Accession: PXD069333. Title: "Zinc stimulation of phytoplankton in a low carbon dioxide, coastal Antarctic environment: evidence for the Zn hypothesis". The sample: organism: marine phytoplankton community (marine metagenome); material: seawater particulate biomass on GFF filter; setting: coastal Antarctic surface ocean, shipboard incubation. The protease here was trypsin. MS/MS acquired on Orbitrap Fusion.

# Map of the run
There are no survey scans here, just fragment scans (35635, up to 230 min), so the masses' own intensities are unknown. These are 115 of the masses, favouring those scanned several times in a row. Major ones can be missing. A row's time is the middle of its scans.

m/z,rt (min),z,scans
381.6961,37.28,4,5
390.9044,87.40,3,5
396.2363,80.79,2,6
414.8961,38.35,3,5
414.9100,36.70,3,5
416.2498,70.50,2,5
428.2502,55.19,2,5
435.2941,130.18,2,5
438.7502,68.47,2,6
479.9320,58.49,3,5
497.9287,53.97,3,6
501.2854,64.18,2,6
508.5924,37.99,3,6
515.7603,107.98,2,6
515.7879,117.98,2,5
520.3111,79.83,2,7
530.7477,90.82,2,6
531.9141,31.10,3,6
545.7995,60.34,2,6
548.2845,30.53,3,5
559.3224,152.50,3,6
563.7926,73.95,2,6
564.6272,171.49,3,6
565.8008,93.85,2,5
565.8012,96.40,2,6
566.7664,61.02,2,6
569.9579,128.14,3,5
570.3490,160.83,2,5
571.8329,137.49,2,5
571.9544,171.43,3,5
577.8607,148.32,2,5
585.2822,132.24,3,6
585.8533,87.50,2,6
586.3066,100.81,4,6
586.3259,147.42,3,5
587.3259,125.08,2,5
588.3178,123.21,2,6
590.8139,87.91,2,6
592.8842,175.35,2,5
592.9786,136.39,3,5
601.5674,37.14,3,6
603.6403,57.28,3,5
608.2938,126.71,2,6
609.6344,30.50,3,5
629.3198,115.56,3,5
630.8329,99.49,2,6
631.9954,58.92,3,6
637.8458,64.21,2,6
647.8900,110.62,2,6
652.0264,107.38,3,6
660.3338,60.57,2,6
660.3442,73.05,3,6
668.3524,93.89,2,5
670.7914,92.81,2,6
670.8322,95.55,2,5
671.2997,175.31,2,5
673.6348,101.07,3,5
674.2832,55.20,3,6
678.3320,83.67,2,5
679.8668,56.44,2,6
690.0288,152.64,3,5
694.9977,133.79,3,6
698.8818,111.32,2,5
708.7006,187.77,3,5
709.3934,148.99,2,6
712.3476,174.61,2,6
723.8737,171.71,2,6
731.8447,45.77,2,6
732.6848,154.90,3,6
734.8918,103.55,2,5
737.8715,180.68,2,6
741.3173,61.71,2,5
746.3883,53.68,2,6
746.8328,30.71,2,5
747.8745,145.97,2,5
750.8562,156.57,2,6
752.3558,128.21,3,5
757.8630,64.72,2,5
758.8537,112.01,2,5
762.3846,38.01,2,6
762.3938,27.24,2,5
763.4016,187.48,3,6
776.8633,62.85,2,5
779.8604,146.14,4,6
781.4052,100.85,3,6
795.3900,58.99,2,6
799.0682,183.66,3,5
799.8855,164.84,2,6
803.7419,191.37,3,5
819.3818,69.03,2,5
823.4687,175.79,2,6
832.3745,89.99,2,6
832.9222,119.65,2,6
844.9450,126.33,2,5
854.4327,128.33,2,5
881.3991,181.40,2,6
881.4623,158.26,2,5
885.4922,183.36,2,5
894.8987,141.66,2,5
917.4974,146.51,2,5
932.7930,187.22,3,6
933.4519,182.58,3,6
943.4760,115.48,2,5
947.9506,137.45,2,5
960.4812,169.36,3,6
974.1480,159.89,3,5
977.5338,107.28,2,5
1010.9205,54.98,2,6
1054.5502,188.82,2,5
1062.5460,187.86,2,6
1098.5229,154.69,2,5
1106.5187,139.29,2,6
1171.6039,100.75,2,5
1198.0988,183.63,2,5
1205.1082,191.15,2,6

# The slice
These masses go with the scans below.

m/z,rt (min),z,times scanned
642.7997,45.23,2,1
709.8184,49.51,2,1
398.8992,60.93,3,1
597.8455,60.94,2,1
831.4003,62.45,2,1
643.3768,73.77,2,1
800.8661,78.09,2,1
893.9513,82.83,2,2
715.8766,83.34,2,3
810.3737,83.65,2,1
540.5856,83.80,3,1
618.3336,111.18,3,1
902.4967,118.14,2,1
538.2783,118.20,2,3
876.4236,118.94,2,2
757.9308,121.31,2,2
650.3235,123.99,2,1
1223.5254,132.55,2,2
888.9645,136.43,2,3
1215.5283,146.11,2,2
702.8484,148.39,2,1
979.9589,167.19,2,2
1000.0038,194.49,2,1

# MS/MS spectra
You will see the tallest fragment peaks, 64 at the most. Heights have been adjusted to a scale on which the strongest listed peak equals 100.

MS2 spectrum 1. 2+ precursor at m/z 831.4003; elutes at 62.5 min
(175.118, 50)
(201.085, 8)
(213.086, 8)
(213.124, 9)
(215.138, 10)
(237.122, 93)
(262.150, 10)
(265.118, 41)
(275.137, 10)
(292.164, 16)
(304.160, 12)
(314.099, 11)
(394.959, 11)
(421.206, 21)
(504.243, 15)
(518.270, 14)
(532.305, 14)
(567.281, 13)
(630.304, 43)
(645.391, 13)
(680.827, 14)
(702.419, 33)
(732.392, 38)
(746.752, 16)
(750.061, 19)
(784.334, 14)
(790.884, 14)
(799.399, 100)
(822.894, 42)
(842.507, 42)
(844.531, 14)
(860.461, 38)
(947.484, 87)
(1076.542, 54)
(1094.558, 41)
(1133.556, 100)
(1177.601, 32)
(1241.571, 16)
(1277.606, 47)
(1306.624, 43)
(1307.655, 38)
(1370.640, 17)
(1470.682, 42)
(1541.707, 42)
Peptide candidates:
1) KYEM[Oxidation]FSQTLQQSR (high)
Fragment annotation: y1+ (175.118); y2+ (262.150); b2-NH3+ (275.137); b2+ (292.164); b3+ (421.206); b4-CH4SO+ (504.243); y4+ (518.270); y6+ (732.392); b6-H2O+ (784.334); precursor-CH4SO++ (799.399); precursor-NH3++ (822.894); y7+ (860.461); y8+ (947.484); y9-H2O+ (1076.542); y9+ (1094.558); y10-CH4SO+ (1177.601); y10+ (1241.571); y11+ (1370.640); b12-NH3+ (1470.682)

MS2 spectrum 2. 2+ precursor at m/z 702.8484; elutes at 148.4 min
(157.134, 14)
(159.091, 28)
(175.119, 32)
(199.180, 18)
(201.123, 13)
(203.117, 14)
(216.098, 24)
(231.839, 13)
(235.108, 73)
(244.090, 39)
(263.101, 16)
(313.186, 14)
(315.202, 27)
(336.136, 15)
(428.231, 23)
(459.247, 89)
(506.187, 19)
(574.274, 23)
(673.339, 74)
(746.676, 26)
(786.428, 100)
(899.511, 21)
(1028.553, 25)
Peptide candidates:
1) DFNELLVDHFR (high)
Fragment annotation: y1+ (175.119); a2+ (235.108); b2+ (263.101); y3+ (459.247); b4+ (506.187); y4+ (574.274); y5+ (673.339); y6+ (786.428); y7+ (899.511); y8+ (1028.553)

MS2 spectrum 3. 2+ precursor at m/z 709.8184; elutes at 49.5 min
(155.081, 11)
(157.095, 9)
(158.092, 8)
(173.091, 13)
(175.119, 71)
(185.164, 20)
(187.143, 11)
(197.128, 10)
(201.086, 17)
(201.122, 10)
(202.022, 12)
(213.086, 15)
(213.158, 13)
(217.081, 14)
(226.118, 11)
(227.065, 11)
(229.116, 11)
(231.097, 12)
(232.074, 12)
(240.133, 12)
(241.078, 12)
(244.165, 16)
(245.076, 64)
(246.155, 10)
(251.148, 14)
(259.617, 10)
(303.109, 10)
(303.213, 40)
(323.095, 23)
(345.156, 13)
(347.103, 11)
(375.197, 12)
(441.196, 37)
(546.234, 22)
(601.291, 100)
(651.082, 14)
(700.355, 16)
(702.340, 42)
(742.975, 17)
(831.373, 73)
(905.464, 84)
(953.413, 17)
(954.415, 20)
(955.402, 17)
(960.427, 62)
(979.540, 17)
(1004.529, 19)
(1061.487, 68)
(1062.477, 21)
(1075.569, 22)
Peptide candidates:
1) EDLTEETPEAER (high)
Fragment annotation: y1-NH3+ (158.092); internal EA-CO (173.091); y1+ (175.119); internal EA (201.086); internal DL-CO (201.122); internal TE-H2O (213.086); a2+ (217.081); b2-H2O+ (227.065); internal DL (229.116); internal TE (231.097); b2+ (245.076); y3+ (375.197); b4-H2O+ (441.196); y5+ (601.291); y6+ (702.340); y7+ (831.373); y8+ (960.427)

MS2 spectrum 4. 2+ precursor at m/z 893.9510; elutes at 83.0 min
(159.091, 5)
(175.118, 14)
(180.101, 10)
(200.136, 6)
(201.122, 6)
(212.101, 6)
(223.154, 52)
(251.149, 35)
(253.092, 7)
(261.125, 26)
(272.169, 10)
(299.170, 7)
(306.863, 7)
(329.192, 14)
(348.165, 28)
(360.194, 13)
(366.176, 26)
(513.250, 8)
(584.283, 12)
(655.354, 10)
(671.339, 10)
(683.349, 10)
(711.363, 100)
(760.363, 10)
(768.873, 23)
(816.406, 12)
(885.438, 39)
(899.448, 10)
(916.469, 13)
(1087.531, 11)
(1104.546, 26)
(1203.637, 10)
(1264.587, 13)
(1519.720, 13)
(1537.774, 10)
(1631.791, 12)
Peptide candidates:
1) HIDFALSSPYGGGRPGR (fairly high)
Fragment annotation: y1+ (175.118); internal LS (201.122); a2+ (223.154); b2+ (251.149); y3+ (329.192); b3-H2O+ (348.165); b3+ (366.176); b5+ (584.283); y14++ (711.363); y15-NH3++ (760.363); y15++ (768.873); y16-H2O++ (816.406); precursor-NH3++ (885.438); y9-NH3+ (899.448); y9+ (916.469); y15-NH3+ (1519.720)

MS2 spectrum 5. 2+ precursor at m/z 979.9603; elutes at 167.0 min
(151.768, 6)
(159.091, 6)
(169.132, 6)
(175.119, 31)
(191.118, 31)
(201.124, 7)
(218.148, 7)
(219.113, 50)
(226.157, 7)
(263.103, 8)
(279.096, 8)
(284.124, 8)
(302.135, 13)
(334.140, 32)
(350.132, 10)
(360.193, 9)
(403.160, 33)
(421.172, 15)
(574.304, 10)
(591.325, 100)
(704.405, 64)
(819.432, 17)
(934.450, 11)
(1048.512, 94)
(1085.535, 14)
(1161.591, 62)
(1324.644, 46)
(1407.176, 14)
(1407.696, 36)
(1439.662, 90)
Peptide candidates:
1) AFDSVDYINDDLPTAFR (high)
Fragment annotation: y1+ (175.119); a2+ (191.118); b2+ (219.113); internal FD (263.103); internal DY (279.096); internal DSV-H2O (284.124); internal DSV (302.135); b3+ (334.140); internal FDS (350.132); b4-H2O+ (403.160); b4+ (421.172); y5-NH3+ (574.304); y5+ (591.325); y6+ (704.405); y7+ (819.432); y8+ (934.450); y9+ (1048.512); y10+ (1161.591); y11+ (1324.644); y12+ (1439.662)

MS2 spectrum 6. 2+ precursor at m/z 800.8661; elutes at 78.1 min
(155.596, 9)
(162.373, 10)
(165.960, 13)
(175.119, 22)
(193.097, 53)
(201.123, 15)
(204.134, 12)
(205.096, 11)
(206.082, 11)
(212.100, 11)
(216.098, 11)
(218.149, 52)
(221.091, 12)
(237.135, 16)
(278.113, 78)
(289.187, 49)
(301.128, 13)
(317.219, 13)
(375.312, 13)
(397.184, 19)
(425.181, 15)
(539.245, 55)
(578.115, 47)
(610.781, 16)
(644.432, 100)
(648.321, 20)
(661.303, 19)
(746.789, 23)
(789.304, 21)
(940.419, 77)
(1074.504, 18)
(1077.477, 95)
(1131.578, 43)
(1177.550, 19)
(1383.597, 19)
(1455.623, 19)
Peptide candidates:
1) GYGFVHYETEEAAK (high)
Fragment annotation: a2+ (193.097); y2-NH3+ (201.123); internal GF (205.096); y2+ (218.149); b2+ (221.091); internal VH (237.135); b3+ (278.113); y3+ (289.187); internal HY (301.128); a4+ (397.184); b4+ (425.181); y9++ (539.245); y6+ (648.321); b6+ (661.303); y8+ (940.419); y9+ (1077.477); b12+ (1383.597)

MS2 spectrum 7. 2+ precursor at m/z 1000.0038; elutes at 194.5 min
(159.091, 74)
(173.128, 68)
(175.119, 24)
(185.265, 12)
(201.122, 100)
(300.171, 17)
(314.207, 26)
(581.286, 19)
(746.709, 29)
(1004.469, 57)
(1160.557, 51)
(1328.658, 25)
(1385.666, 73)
Peptide candidates:
1) TVIWNGPAGVFEFDTFAK (fairly high)
Fragment annotation: imm W (159.091); a2+ (173.128); b2+ (201.122); internal IW (300.171); b3+ (314.207); y5+ (581.286); y8+ (1004.469); y10+ (1160.557); y12+ (1328.658); y13+ (1385.666)

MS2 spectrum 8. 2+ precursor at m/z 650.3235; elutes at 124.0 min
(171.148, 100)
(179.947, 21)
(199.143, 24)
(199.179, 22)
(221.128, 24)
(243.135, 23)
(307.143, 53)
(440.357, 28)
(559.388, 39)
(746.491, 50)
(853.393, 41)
Peptide candidates:
1) VVFTNFGDIC[Carbamidomethyl]K (fairly high)
Fragment annotation: a2+ (171.148); b2+ (199.143); y2+ (307.143); y7+ (853.393)

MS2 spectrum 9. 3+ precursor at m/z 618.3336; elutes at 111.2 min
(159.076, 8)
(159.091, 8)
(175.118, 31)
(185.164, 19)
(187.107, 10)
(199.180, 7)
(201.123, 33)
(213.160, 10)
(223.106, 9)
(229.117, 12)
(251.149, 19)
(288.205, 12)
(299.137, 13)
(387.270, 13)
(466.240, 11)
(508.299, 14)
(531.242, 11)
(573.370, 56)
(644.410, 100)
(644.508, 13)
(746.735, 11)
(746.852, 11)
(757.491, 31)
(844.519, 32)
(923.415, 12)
Peptide candidates:
1) IHGGTVGTGNDSLASVVLR (high)
Fragment annotation: internal GT (159.076); y1+ (175.118); internal VL-CO (185.164); internal SV (187.107); internal TV (201.123); internal VL (213.160); b2+ (251.149); y2+ (288.205); y3+ (387.270); b5+ (466.240); y5+ (573.370); y6+ (644.410); y7+ (757.491); y8+ (844.519)

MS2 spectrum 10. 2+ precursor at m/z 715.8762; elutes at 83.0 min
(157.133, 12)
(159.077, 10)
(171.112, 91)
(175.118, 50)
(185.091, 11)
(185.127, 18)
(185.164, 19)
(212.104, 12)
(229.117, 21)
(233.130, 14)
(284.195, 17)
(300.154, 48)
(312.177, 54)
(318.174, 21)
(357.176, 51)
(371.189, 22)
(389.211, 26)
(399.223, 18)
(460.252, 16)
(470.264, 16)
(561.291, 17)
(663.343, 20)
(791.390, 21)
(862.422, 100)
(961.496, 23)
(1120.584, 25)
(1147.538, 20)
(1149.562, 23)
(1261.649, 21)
Peptide candidates:
1) AVLDAVAETTAAGNK (high)
Fragment annotation: b2+ (171.112); internal LD (229.117); b3+ (284.195); internal LDA (300.154); y3+ (318.174); internal DAVA (357.176); internal AVAE (371.189); y4+ (389.211); b4+ (399.223); y5+ (460.252); b5+ (470.264); y6+ (561.291); y8+ (791.390); y9+ (862.422); y10+ (961.496); y12+ (1147.538)

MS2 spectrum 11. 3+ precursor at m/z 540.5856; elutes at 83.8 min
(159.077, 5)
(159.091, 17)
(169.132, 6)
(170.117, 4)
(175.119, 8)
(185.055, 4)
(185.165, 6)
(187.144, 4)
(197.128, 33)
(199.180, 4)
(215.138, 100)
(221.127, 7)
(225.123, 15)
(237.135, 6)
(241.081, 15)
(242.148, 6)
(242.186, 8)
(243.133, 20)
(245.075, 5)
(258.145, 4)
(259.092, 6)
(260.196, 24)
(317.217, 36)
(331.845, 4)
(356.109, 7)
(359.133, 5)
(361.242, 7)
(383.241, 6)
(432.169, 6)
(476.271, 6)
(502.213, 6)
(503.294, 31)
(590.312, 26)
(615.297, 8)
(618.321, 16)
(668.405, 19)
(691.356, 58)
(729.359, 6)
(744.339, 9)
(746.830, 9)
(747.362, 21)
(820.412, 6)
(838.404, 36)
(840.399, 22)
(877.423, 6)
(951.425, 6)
Peptide candidates:
1) LKEEDEEEDWGLK (high)
Fragment annotation: imm W (159.091); b2+ (242.186); y2+ (260.196); y3+ (317.217); internal DWG (359.133); internal KEED (502.213); y4+ (503.294); b5+ (615.297); y5+ (618.321); y6-H2O+ (729.359); b6+ (744.339); y6+ (747.362)

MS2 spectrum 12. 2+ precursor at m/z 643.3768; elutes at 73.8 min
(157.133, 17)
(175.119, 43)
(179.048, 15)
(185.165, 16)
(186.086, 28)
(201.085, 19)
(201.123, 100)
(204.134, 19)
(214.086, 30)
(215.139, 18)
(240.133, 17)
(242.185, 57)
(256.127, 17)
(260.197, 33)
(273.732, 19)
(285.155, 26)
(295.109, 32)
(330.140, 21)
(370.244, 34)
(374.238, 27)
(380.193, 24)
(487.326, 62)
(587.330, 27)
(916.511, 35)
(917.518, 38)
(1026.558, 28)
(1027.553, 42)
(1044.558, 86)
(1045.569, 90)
Peptide candidates:
1) LKQNSIDLNLK (high)
Fragment annotation: b2+ (242.185); y2+ (260.197); internal QNS (330.140); b3+ (370.244); y3+ (374.238); y4+ (487.326); y8+ (916.511); y8+ isotope (917.518); b9+ (1026.558); y9-NH3+ (1027.553); y9+ (1044.558); y9+ isotope (1045.569)

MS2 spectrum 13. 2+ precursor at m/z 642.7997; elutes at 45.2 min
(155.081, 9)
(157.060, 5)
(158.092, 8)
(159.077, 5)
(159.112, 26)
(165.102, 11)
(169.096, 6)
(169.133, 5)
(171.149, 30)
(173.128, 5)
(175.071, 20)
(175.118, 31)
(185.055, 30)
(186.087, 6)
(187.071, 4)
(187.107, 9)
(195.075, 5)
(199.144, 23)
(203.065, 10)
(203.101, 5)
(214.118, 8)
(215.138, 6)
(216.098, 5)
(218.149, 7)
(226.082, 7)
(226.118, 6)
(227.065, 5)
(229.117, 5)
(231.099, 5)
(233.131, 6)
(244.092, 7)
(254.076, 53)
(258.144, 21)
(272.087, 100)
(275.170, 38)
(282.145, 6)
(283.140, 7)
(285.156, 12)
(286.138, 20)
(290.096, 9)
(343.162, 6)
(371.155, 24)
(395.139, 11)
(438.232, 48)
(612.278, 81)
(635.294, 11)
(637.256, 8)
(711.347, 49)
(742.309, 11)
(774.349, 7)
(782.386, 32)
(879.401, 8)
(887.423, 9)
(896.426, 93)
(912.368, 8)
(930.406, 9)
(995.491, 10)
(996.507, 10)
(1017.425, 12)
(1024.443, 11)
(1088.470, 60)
Peptide candidates:
1) DSSVNAVC[Propionamide]YGAK (fairly high)
Fragment annotation: internal NA-CO (158.092); internal SV-CO (159.112); internal SV-H2O (169.096); a2+ (175.071); b2-H2O+ (185.055); internal NA (186.087); internal SV (187.107); b2+ (203.065); internal VN (214.118); y2+ (218.149); y3-NH3+ (258.144); b3-H2O+ (272.087); y3+ (275.170); internal VNA (285.156); b3+ (290.096); b4-H2O+ (371.155); internal C[Propionamide]YG (395.139); y4+ (438.232); y5+ (612.278); y6+ (711.347); y7+ (782.386); y8-NH3+ (879.401); y8+ (896.426); y9+ (995.491)

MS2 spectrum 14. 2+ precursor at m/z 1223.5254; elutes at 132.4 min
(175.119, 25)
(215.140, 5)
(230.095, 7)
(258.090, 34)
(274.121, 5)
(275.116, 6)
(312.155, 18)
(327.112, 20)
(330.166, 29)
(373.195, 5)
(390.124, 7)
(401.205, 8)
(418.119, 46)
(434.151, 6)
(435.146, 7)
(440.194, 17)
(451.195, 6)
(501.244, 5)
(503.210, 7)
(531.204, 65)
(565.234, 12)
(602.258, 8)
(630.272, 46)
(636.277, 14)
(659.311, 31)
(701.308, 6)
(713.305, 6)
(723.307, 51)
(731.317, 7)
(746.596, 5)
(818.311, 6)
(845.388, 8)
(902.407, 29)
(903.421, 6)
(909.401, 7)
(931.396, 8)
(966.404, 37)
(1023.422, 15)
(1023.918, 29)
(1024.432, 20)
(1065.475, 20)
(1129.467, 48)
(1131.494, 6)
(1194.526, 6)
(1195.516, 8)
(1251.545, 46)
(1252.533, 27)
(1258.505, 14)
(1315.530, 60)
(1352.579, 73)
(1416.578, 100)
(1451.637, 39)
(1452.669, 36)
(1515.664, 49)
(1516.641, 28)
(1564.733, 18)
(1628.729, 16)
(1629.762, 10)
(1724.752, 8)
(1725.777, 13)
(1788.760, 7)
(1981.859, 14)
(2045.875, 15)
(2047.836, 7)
Peptide candidates:
1) LTDAPC[Carbamidomethyl]C[Carbamidomethyl]LVTGEYGWSANM[Oxidation]ER (high)
Fragment annotation: y1+ (175.119); b2+ (215.140); internal PC[Carbamidomethyl]-CO (230.095); internal PC[Carbamidomethyl] (258.090); internal C[Carbamidomethyl]L (274.121); b3-H2O+ (312.155); b3+ (330.166); b4+ (401.205); internal PC[Carbamidomethyl]C[Carbamidomethyl] (418.119); internal C[Carbamidomethyl]C[Carbamidomethyl]L (434.151); y3+ (451.195); internal PC[Carbamidomethyl]C[Carbamidomethyl]L (531.204); y4+ (565.234); internal PC[Carbamidomethyl]C[Carbamidomethyl]LV (630.272); y5+ (636.277); y6-CH4SO+ (659.311); y6+ (723.307); internal PC[Carbamidomethyl]C[Carbamidomethyl]LVT (731.317); b7+ (818.311); y7-CH4SO+ (845.388); y8-CH4SO+ (902.407); y7+ (909.401); b8+ (931.396); y8+ (966.404); y17++ (1023.422); y17++ isotope (1023.918); y9-CH4SO+ (1065.475); y9+ (1129.467); y10+ (1258.505); y11+ (1315.530); y12-CH4SO+ (1352.579); y12+ (1416.578); y13+ (1515.664); y14-CH4SO+ (1564.733); y14+ (1628.729); y15-CH4SO+ (1724.752); y15+ (1788.760); y17+ (2045.875)

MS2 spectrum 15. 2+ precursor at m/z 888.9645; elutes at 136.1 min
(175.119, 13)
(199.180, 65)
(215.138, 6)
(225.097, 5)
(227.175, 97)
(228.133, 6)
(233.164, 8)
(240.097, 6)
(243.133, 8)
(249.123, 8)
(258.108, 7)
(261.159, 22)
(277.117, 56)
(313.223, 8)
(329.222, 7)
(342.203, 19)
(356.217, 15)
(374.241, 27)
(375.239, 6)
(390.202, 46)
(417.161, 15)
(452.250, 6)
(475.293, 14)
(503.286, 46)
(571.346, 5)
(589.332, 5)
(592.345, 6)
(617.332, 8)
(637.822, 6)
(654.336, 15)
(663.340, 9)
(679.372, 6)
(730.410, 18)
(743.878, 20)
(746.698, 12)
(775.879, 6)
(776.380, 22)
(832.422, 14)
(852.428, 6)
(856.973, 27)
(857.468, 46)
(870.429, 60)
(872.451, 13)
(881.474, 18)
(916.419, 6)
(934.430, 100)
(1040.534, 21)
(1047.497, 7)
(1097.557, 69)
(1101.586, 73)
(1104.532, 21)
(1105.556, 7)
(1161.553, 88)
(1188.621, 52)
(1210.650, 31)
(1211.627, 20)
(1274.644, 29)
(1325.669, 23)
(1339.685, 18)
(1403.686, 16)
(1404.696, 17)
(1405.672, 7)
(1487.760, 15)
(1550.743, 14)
Peptide candidates:
1) LLFELGGIPEREM[Oxidation]EK (high)
Fragment annotation: a2+ (199.180); b2+ (227.175); internal LGG (228.133); b3+ (374.241); internal LFE (390.202); a4+ (475.293); b4+ (503.286); y11++ (637.822); b7+ (730.410); y13-CH4SO++ (743.878); y13++ (775.879); y14++ (832.422); y7-CH4SO+ (870.429); y7-H2O+ (916.419); y7+ (934.430); y9-CH4SO+ (1040.534); y8+ (1047.497); y10-CH4SO+ (1097.557); y9+ (1104.532); y10+ (1161.553); y11+ (1274.644); y12-CH4SO+ (1339.685); y12+ (1403.686); y12+ isotope (1404.696); y13+ (1550.743)

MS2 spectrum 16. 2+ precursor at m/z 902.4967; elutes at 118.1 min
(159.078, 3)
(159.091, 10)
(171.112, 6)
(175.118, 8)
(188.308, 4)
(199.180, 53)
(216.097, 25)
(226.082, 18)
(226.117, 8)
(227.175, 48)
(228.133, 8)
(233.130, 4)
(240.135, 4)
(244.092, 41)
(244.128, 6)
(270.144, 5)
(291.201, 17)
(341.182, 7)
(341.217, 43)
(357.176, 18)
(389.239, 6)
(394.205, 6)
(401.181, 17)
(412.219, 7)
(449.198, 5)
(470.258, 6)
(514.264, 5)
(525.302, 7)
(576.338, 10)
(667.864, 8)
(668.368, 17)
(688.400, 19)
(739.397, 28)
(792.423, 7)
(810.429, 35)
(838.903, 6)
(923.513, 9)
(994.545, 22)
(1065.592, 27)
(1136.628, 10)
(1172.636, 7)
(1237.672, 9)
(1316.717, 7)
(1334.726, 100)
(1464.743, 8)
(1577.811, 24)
Peptide candidates:
1) IINEPTAAAISYGLDKK (high)
Fragment annotation: internal GL (171.112); a2+ (199.180); internal NE-CO (216.097); internal NE-H2O (226.082); b2+ (227.175); internal IN (228.133); internal NE (244.092); internal DK (244.128); internal PTA (270.144); internal PTAA (341.182); b3+ (341.217); internal INE (357.176); internal PTAAA (412.219); internal YGLD (449.198); b4+ (470.258); internal PTAAAI (525.302); y13++ (667.864); b7+ (739.397); b8-H2O+ (792.423); b8+ (810.429); y8+ (923.513); b10+ (994.545); y10+ (1065.592); y11+ (1136.628); y12+ (1237.672); y13-H2O+ (1316.717); y13+ (1334.726); y15+ (1577.811)

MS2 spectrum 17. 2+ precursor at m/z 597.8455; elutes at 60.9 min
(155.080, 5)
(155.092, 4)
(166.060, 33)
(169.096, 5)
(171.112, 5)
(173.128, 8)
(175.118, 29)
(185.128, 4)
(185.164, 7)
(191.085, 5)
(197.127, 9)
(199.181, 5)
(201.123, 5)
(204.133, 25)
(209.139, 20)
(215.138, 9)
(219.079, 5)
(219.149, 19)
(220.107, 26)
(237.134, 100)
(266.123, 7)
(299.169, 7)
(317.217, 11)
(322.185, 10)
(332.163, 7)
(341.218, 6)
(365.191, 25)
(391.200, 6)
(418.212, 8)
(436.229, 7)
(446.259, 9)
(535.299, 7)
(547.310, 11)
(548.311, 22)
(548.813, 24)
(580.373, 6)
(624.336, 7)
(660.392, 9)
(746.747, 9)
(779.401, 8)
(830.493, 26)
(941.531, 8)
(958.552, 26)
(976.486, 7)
Peptide candidates:
1) VHQAVLTELGK (high)
Fragment annotation: internal AV (171.112); internal LT-H2O (197.127); y2+ (204.133); a2+ (209.139); internal LT (215.138); b2+ (237.134); internal HQ (266.123); internal QAV (299.169); y3+ (317.217); y6-NH3++ (322.185); b3+ (365.191); b4-H2O+ (418.212); b4+ (436.229); y4+ (446.259); b5+ (535.299); y5+ (547.310); y10++ (548.311); y10++ isotope (548.813); y6+ (660.392); y8+ (830.493); y9-NH3+ (941.531); y9+ (958.552)

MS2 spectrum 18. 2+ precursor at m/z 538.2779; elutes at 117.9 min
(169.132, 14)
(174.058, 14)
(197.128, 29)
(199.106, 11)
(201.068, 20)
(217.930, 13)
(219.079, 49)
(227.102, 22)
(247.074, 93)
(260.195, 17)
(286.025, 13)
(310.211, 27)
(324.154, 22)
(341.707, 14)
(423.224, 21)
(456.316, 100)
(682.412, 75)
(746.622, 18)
Peptide candidates:
1) MDFPEPVIK (high)
Fragment annotation: internal PV-CO (169.132); internal PV (197.128); internal PE-CO (199.106); a2+ (219.079); internal PE (227.102); b2+ (247.074); y2+ (260.195); internal PVI (310.211); internal PEP (324.154); y6++ (341.707); internal PEPV (423.224); y4+ (456.316); y6+ (682.412)

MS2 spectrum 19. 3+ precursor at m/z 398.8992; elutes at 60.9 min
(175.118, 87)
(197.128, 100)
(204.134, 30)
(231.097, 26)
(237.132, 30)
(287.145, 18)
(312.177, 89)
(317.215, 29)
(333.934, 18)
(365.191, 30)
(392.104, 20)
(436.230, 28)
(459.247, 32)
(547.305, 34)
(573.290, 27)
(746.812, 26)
The same neutral mass as scan 17, at another charge and at about the same time. Shared peaks include scan 17's b2+, b3+, b4+, y2+, y3+ and y5+.
Peptide candidates:
1) VHQAVLTELGK (high)
Fragment annotation: y2+ (204.134); b2+ (237.132); y3+ (317.215); b3+ (365.191); b4+ (436.230); y5+ (547.305)

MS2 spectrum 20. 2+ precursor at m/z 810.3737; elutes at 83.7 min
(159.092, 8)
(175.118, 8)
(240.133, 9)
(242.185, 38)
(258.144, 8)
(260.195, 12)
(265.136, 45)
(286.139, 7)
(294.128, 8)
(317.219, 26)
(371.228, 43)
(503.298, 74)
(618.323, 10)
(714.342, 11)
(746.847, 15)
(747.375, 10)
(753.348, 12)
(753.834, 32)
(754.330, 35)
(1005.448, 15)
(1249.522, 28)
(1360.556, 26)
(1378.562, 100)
Same neutral mass as scan 11, in a different charge state and at about the same time. Recurring here: scan 11's b2+, y2+, y3+, y4+, y5+ and y6+.
Peptide candidates:
1) LKEEDEEEDWGLK (high)
Fragment annotation: imm W (159.092); internal KE-H2O (240.133); b2+ (242.185); internal KE (258.144); y2+ (260.195); y3+ (317.219); b3+ (371.228); y4+ (503.298); y5+ (618.323); y6+ (747.375); y12++ (753.834); y12++ isotope (754.330); y8+ (1005.448); y10+ (1249.522); b11+ (1360.556); y11+ (1378.562)

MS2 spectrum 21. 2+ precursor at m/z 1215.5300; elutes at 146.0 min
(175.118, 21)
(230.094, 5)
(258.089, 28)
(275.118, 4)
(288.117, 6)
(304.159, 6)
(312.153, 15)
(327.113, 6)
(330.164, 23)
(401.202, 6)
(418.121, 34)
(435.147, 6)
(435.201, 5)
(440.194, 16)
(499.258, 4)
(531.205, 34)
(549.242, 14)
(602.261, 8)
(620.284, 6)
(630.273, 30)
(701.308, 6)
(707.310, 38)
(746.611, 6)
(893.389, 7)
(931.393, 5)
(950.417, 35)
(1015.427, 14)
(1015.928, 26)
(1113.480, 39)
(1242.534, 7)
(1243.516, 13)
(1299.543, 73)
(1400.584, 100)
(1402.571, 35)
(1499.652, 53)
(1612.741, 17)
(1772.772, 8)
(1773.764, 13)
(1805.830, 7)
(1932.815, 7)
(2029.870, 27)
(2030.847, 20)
Against scan 14, this peptide measures about 15.99 Da lighter. Recurring here: that scan's b3+, b4+, b8+ and y1+. Moved by the same mass: scan 14's y3+ to 435.201, y4+ to 549.242, y5+ to 620.284, y6+ to 707.310, y8+ to 950.417.
Peptide candidates:
1) LTDAPC[Carbamidomethyl]C[Carbamidomethyl]LVTGEYGWSANMER (high)
Fragment annotation: y1+ (175.118); internal PC[Carbamidomethyl]-CO (230.094); internal PC[Carbamidomethyl] (258.089); internal TDA (288.117); y2+ (304.159); b3-H2O+ (312.153); b3+ (330.164); b4+ (401.202); internal PC[Carbamidomethyl]C[Carbamidomethyl] (418.121); y3+ (435.201); internal PC[Carbamidomethyl]C[Carbamidomethyl]L (531.205); y4+ (549.242); y5-H2O+ (602.261); y5+ (620.284); internal PC[Carbamidomethyl]C[Carbamidomethyl]LV (630.273); y6+ (707.310); y7+ (893.389); b8+ (931.393); y8+ (950.417); y17++ (1015.427); y17++ isotope (1015.928); y9+ (1113.480); y10+ (1242.534); y11+ (1299.543); y12+ (1400.584); y13+ (1499.652); y14+ (1612.741); y15+ (1772.772); y15+ isotope (1773.764); y16+ (1932.815); y17+ (2029.870)

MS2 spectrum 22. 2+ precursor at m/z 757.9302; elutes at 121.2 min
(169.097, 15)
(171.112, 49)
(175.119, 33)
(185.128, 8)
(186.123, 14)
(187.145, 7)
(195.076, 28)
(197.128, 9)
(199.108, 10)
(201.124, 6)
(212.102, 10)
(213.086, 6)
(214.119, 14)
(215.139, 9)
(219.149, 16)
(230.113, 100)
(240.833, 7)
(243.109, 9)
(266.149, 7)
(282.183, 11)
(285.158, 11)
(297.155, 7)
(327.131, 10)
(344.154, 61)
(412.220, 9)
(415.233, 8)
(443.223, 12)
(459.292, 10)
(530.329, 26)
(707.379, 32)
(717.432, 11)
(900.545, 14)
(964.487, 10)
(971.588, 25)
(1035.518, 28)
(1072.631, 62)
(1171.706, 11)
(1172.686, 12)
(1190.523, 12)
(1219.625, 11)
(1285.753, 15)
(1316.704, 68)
Peptide candidates:
1) TQNVTAALSVANVVK (high)
Fragment annotation: internal VA (171.112); internal AL (185.128); internal NV-CO (186.123); internal VT (201.124); b2-H2O+ (212.102); b2-NH3+ (213.086); internal NV (214.119); b2+ (230.113); internal QN (243.109); b3-NH3+ (327.131); b3+ (344.154); b4+ (443.223); y4+ (459.292); y5+ (530.329); y9+ (900.545); y10+ (971.588); y11+ (1072.631); y12+ (1171.706); y13+ (1285.753)

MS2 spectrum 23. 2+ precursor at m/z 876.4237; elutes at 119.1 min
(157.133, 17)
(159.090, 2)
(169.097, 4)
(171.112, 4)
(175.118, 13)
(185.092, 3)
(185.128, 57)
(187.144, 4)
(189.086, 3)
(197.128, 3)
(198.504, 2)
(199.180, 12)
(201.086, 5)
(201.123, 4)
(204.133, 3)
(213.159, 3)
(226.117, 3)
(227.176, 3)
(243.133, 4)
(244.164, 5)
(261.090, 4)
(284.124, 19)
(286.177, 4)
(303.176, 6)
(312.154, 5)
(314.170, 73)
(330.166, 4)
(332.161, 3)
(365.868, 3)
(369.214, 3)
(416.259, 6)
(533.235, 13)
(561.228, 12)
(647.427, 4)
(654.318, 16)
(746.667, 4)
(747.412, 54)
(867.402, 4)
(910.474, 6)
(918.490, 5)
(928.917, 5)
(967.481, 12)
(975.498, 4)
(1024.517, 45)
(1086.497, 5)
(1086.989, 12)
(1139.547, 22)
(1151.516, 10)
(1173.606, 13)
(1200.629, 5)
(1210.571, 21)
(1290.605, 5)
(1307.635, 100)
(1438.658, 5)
Peptide candidates:
1) LAEMPADGGYPAYLGAR (medium)
Fragment annotation: a2+ (157.133); internal PA (169.097); internal LG (171.112); y1+ (175.118); b2+ (185.128); internal AE (201.086); internal EM (261.090); internal PAD (284.124); a3+ (286.177); y3+ (303.176); b3+ (314.170); internal YPA (332.161); y4+ (416.259); internal PADGGY (561.228); y13++ (654.318); y7+ (747.412); y8+ (910.474); y10+ (1024.517); y11+ (1139.547); y12+ (1210.571); y13-NH3+ (1290.605); y13+ (1307.635); y14+ (1438.658)

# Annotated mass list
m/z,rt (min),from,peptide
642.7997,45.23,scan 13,DSSVNAVC[Propionamide]YGAK
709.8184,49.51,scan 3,EDLTEETPEAER
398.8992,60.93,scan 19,VHQAVLTELGK
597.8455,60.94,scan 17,VHQAVLTELGK
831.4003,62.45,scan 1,KYEM[Oxidation]FSQTLQQSR
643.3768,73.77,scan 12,LKQNSIDLNLK
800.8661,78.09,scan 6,GYGFVHYETEEAAK
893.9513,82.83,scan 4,HIDFALSSPYGGGRPGR
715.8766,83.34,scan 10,AVLDAVAETTAAGNK
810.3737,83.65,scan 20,LKEEDEEEDWGLK
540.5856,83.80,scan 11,LKEEDEEEDWGLK
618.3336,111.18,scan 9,IHGGTVGTGNDSLASVVLR
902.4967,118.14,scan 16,IINEPTAAAISYGLDKK
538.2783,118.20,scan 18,MDFPEPVIK
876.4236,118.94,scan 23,LAEMPADGGYPAYLGAR (uncertain)
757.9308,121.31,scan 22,TQNVTAALSVANVVK
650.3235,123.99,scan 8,VVFTNFGDIC[Carbamidomethyl]K
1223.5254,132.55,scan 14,LTDAPC[Carbamidomethyl]C[Carbamidomethyl]LVTGEYGWSANM[Oxidation]ER
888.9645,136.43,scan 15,LLFELGGIPEREM[Oxidation]EK
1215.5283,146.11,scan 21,LTDAPC[Carbamidomethyl]C[Carbamidomethyl]LVTGEYGWSANMER
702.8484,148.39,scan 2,DFNELLVDHFR
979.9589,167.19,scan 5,AFDSVDYINDDLPTAFR
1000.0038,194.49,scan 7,TVIWNGPAGVFEFDTFAK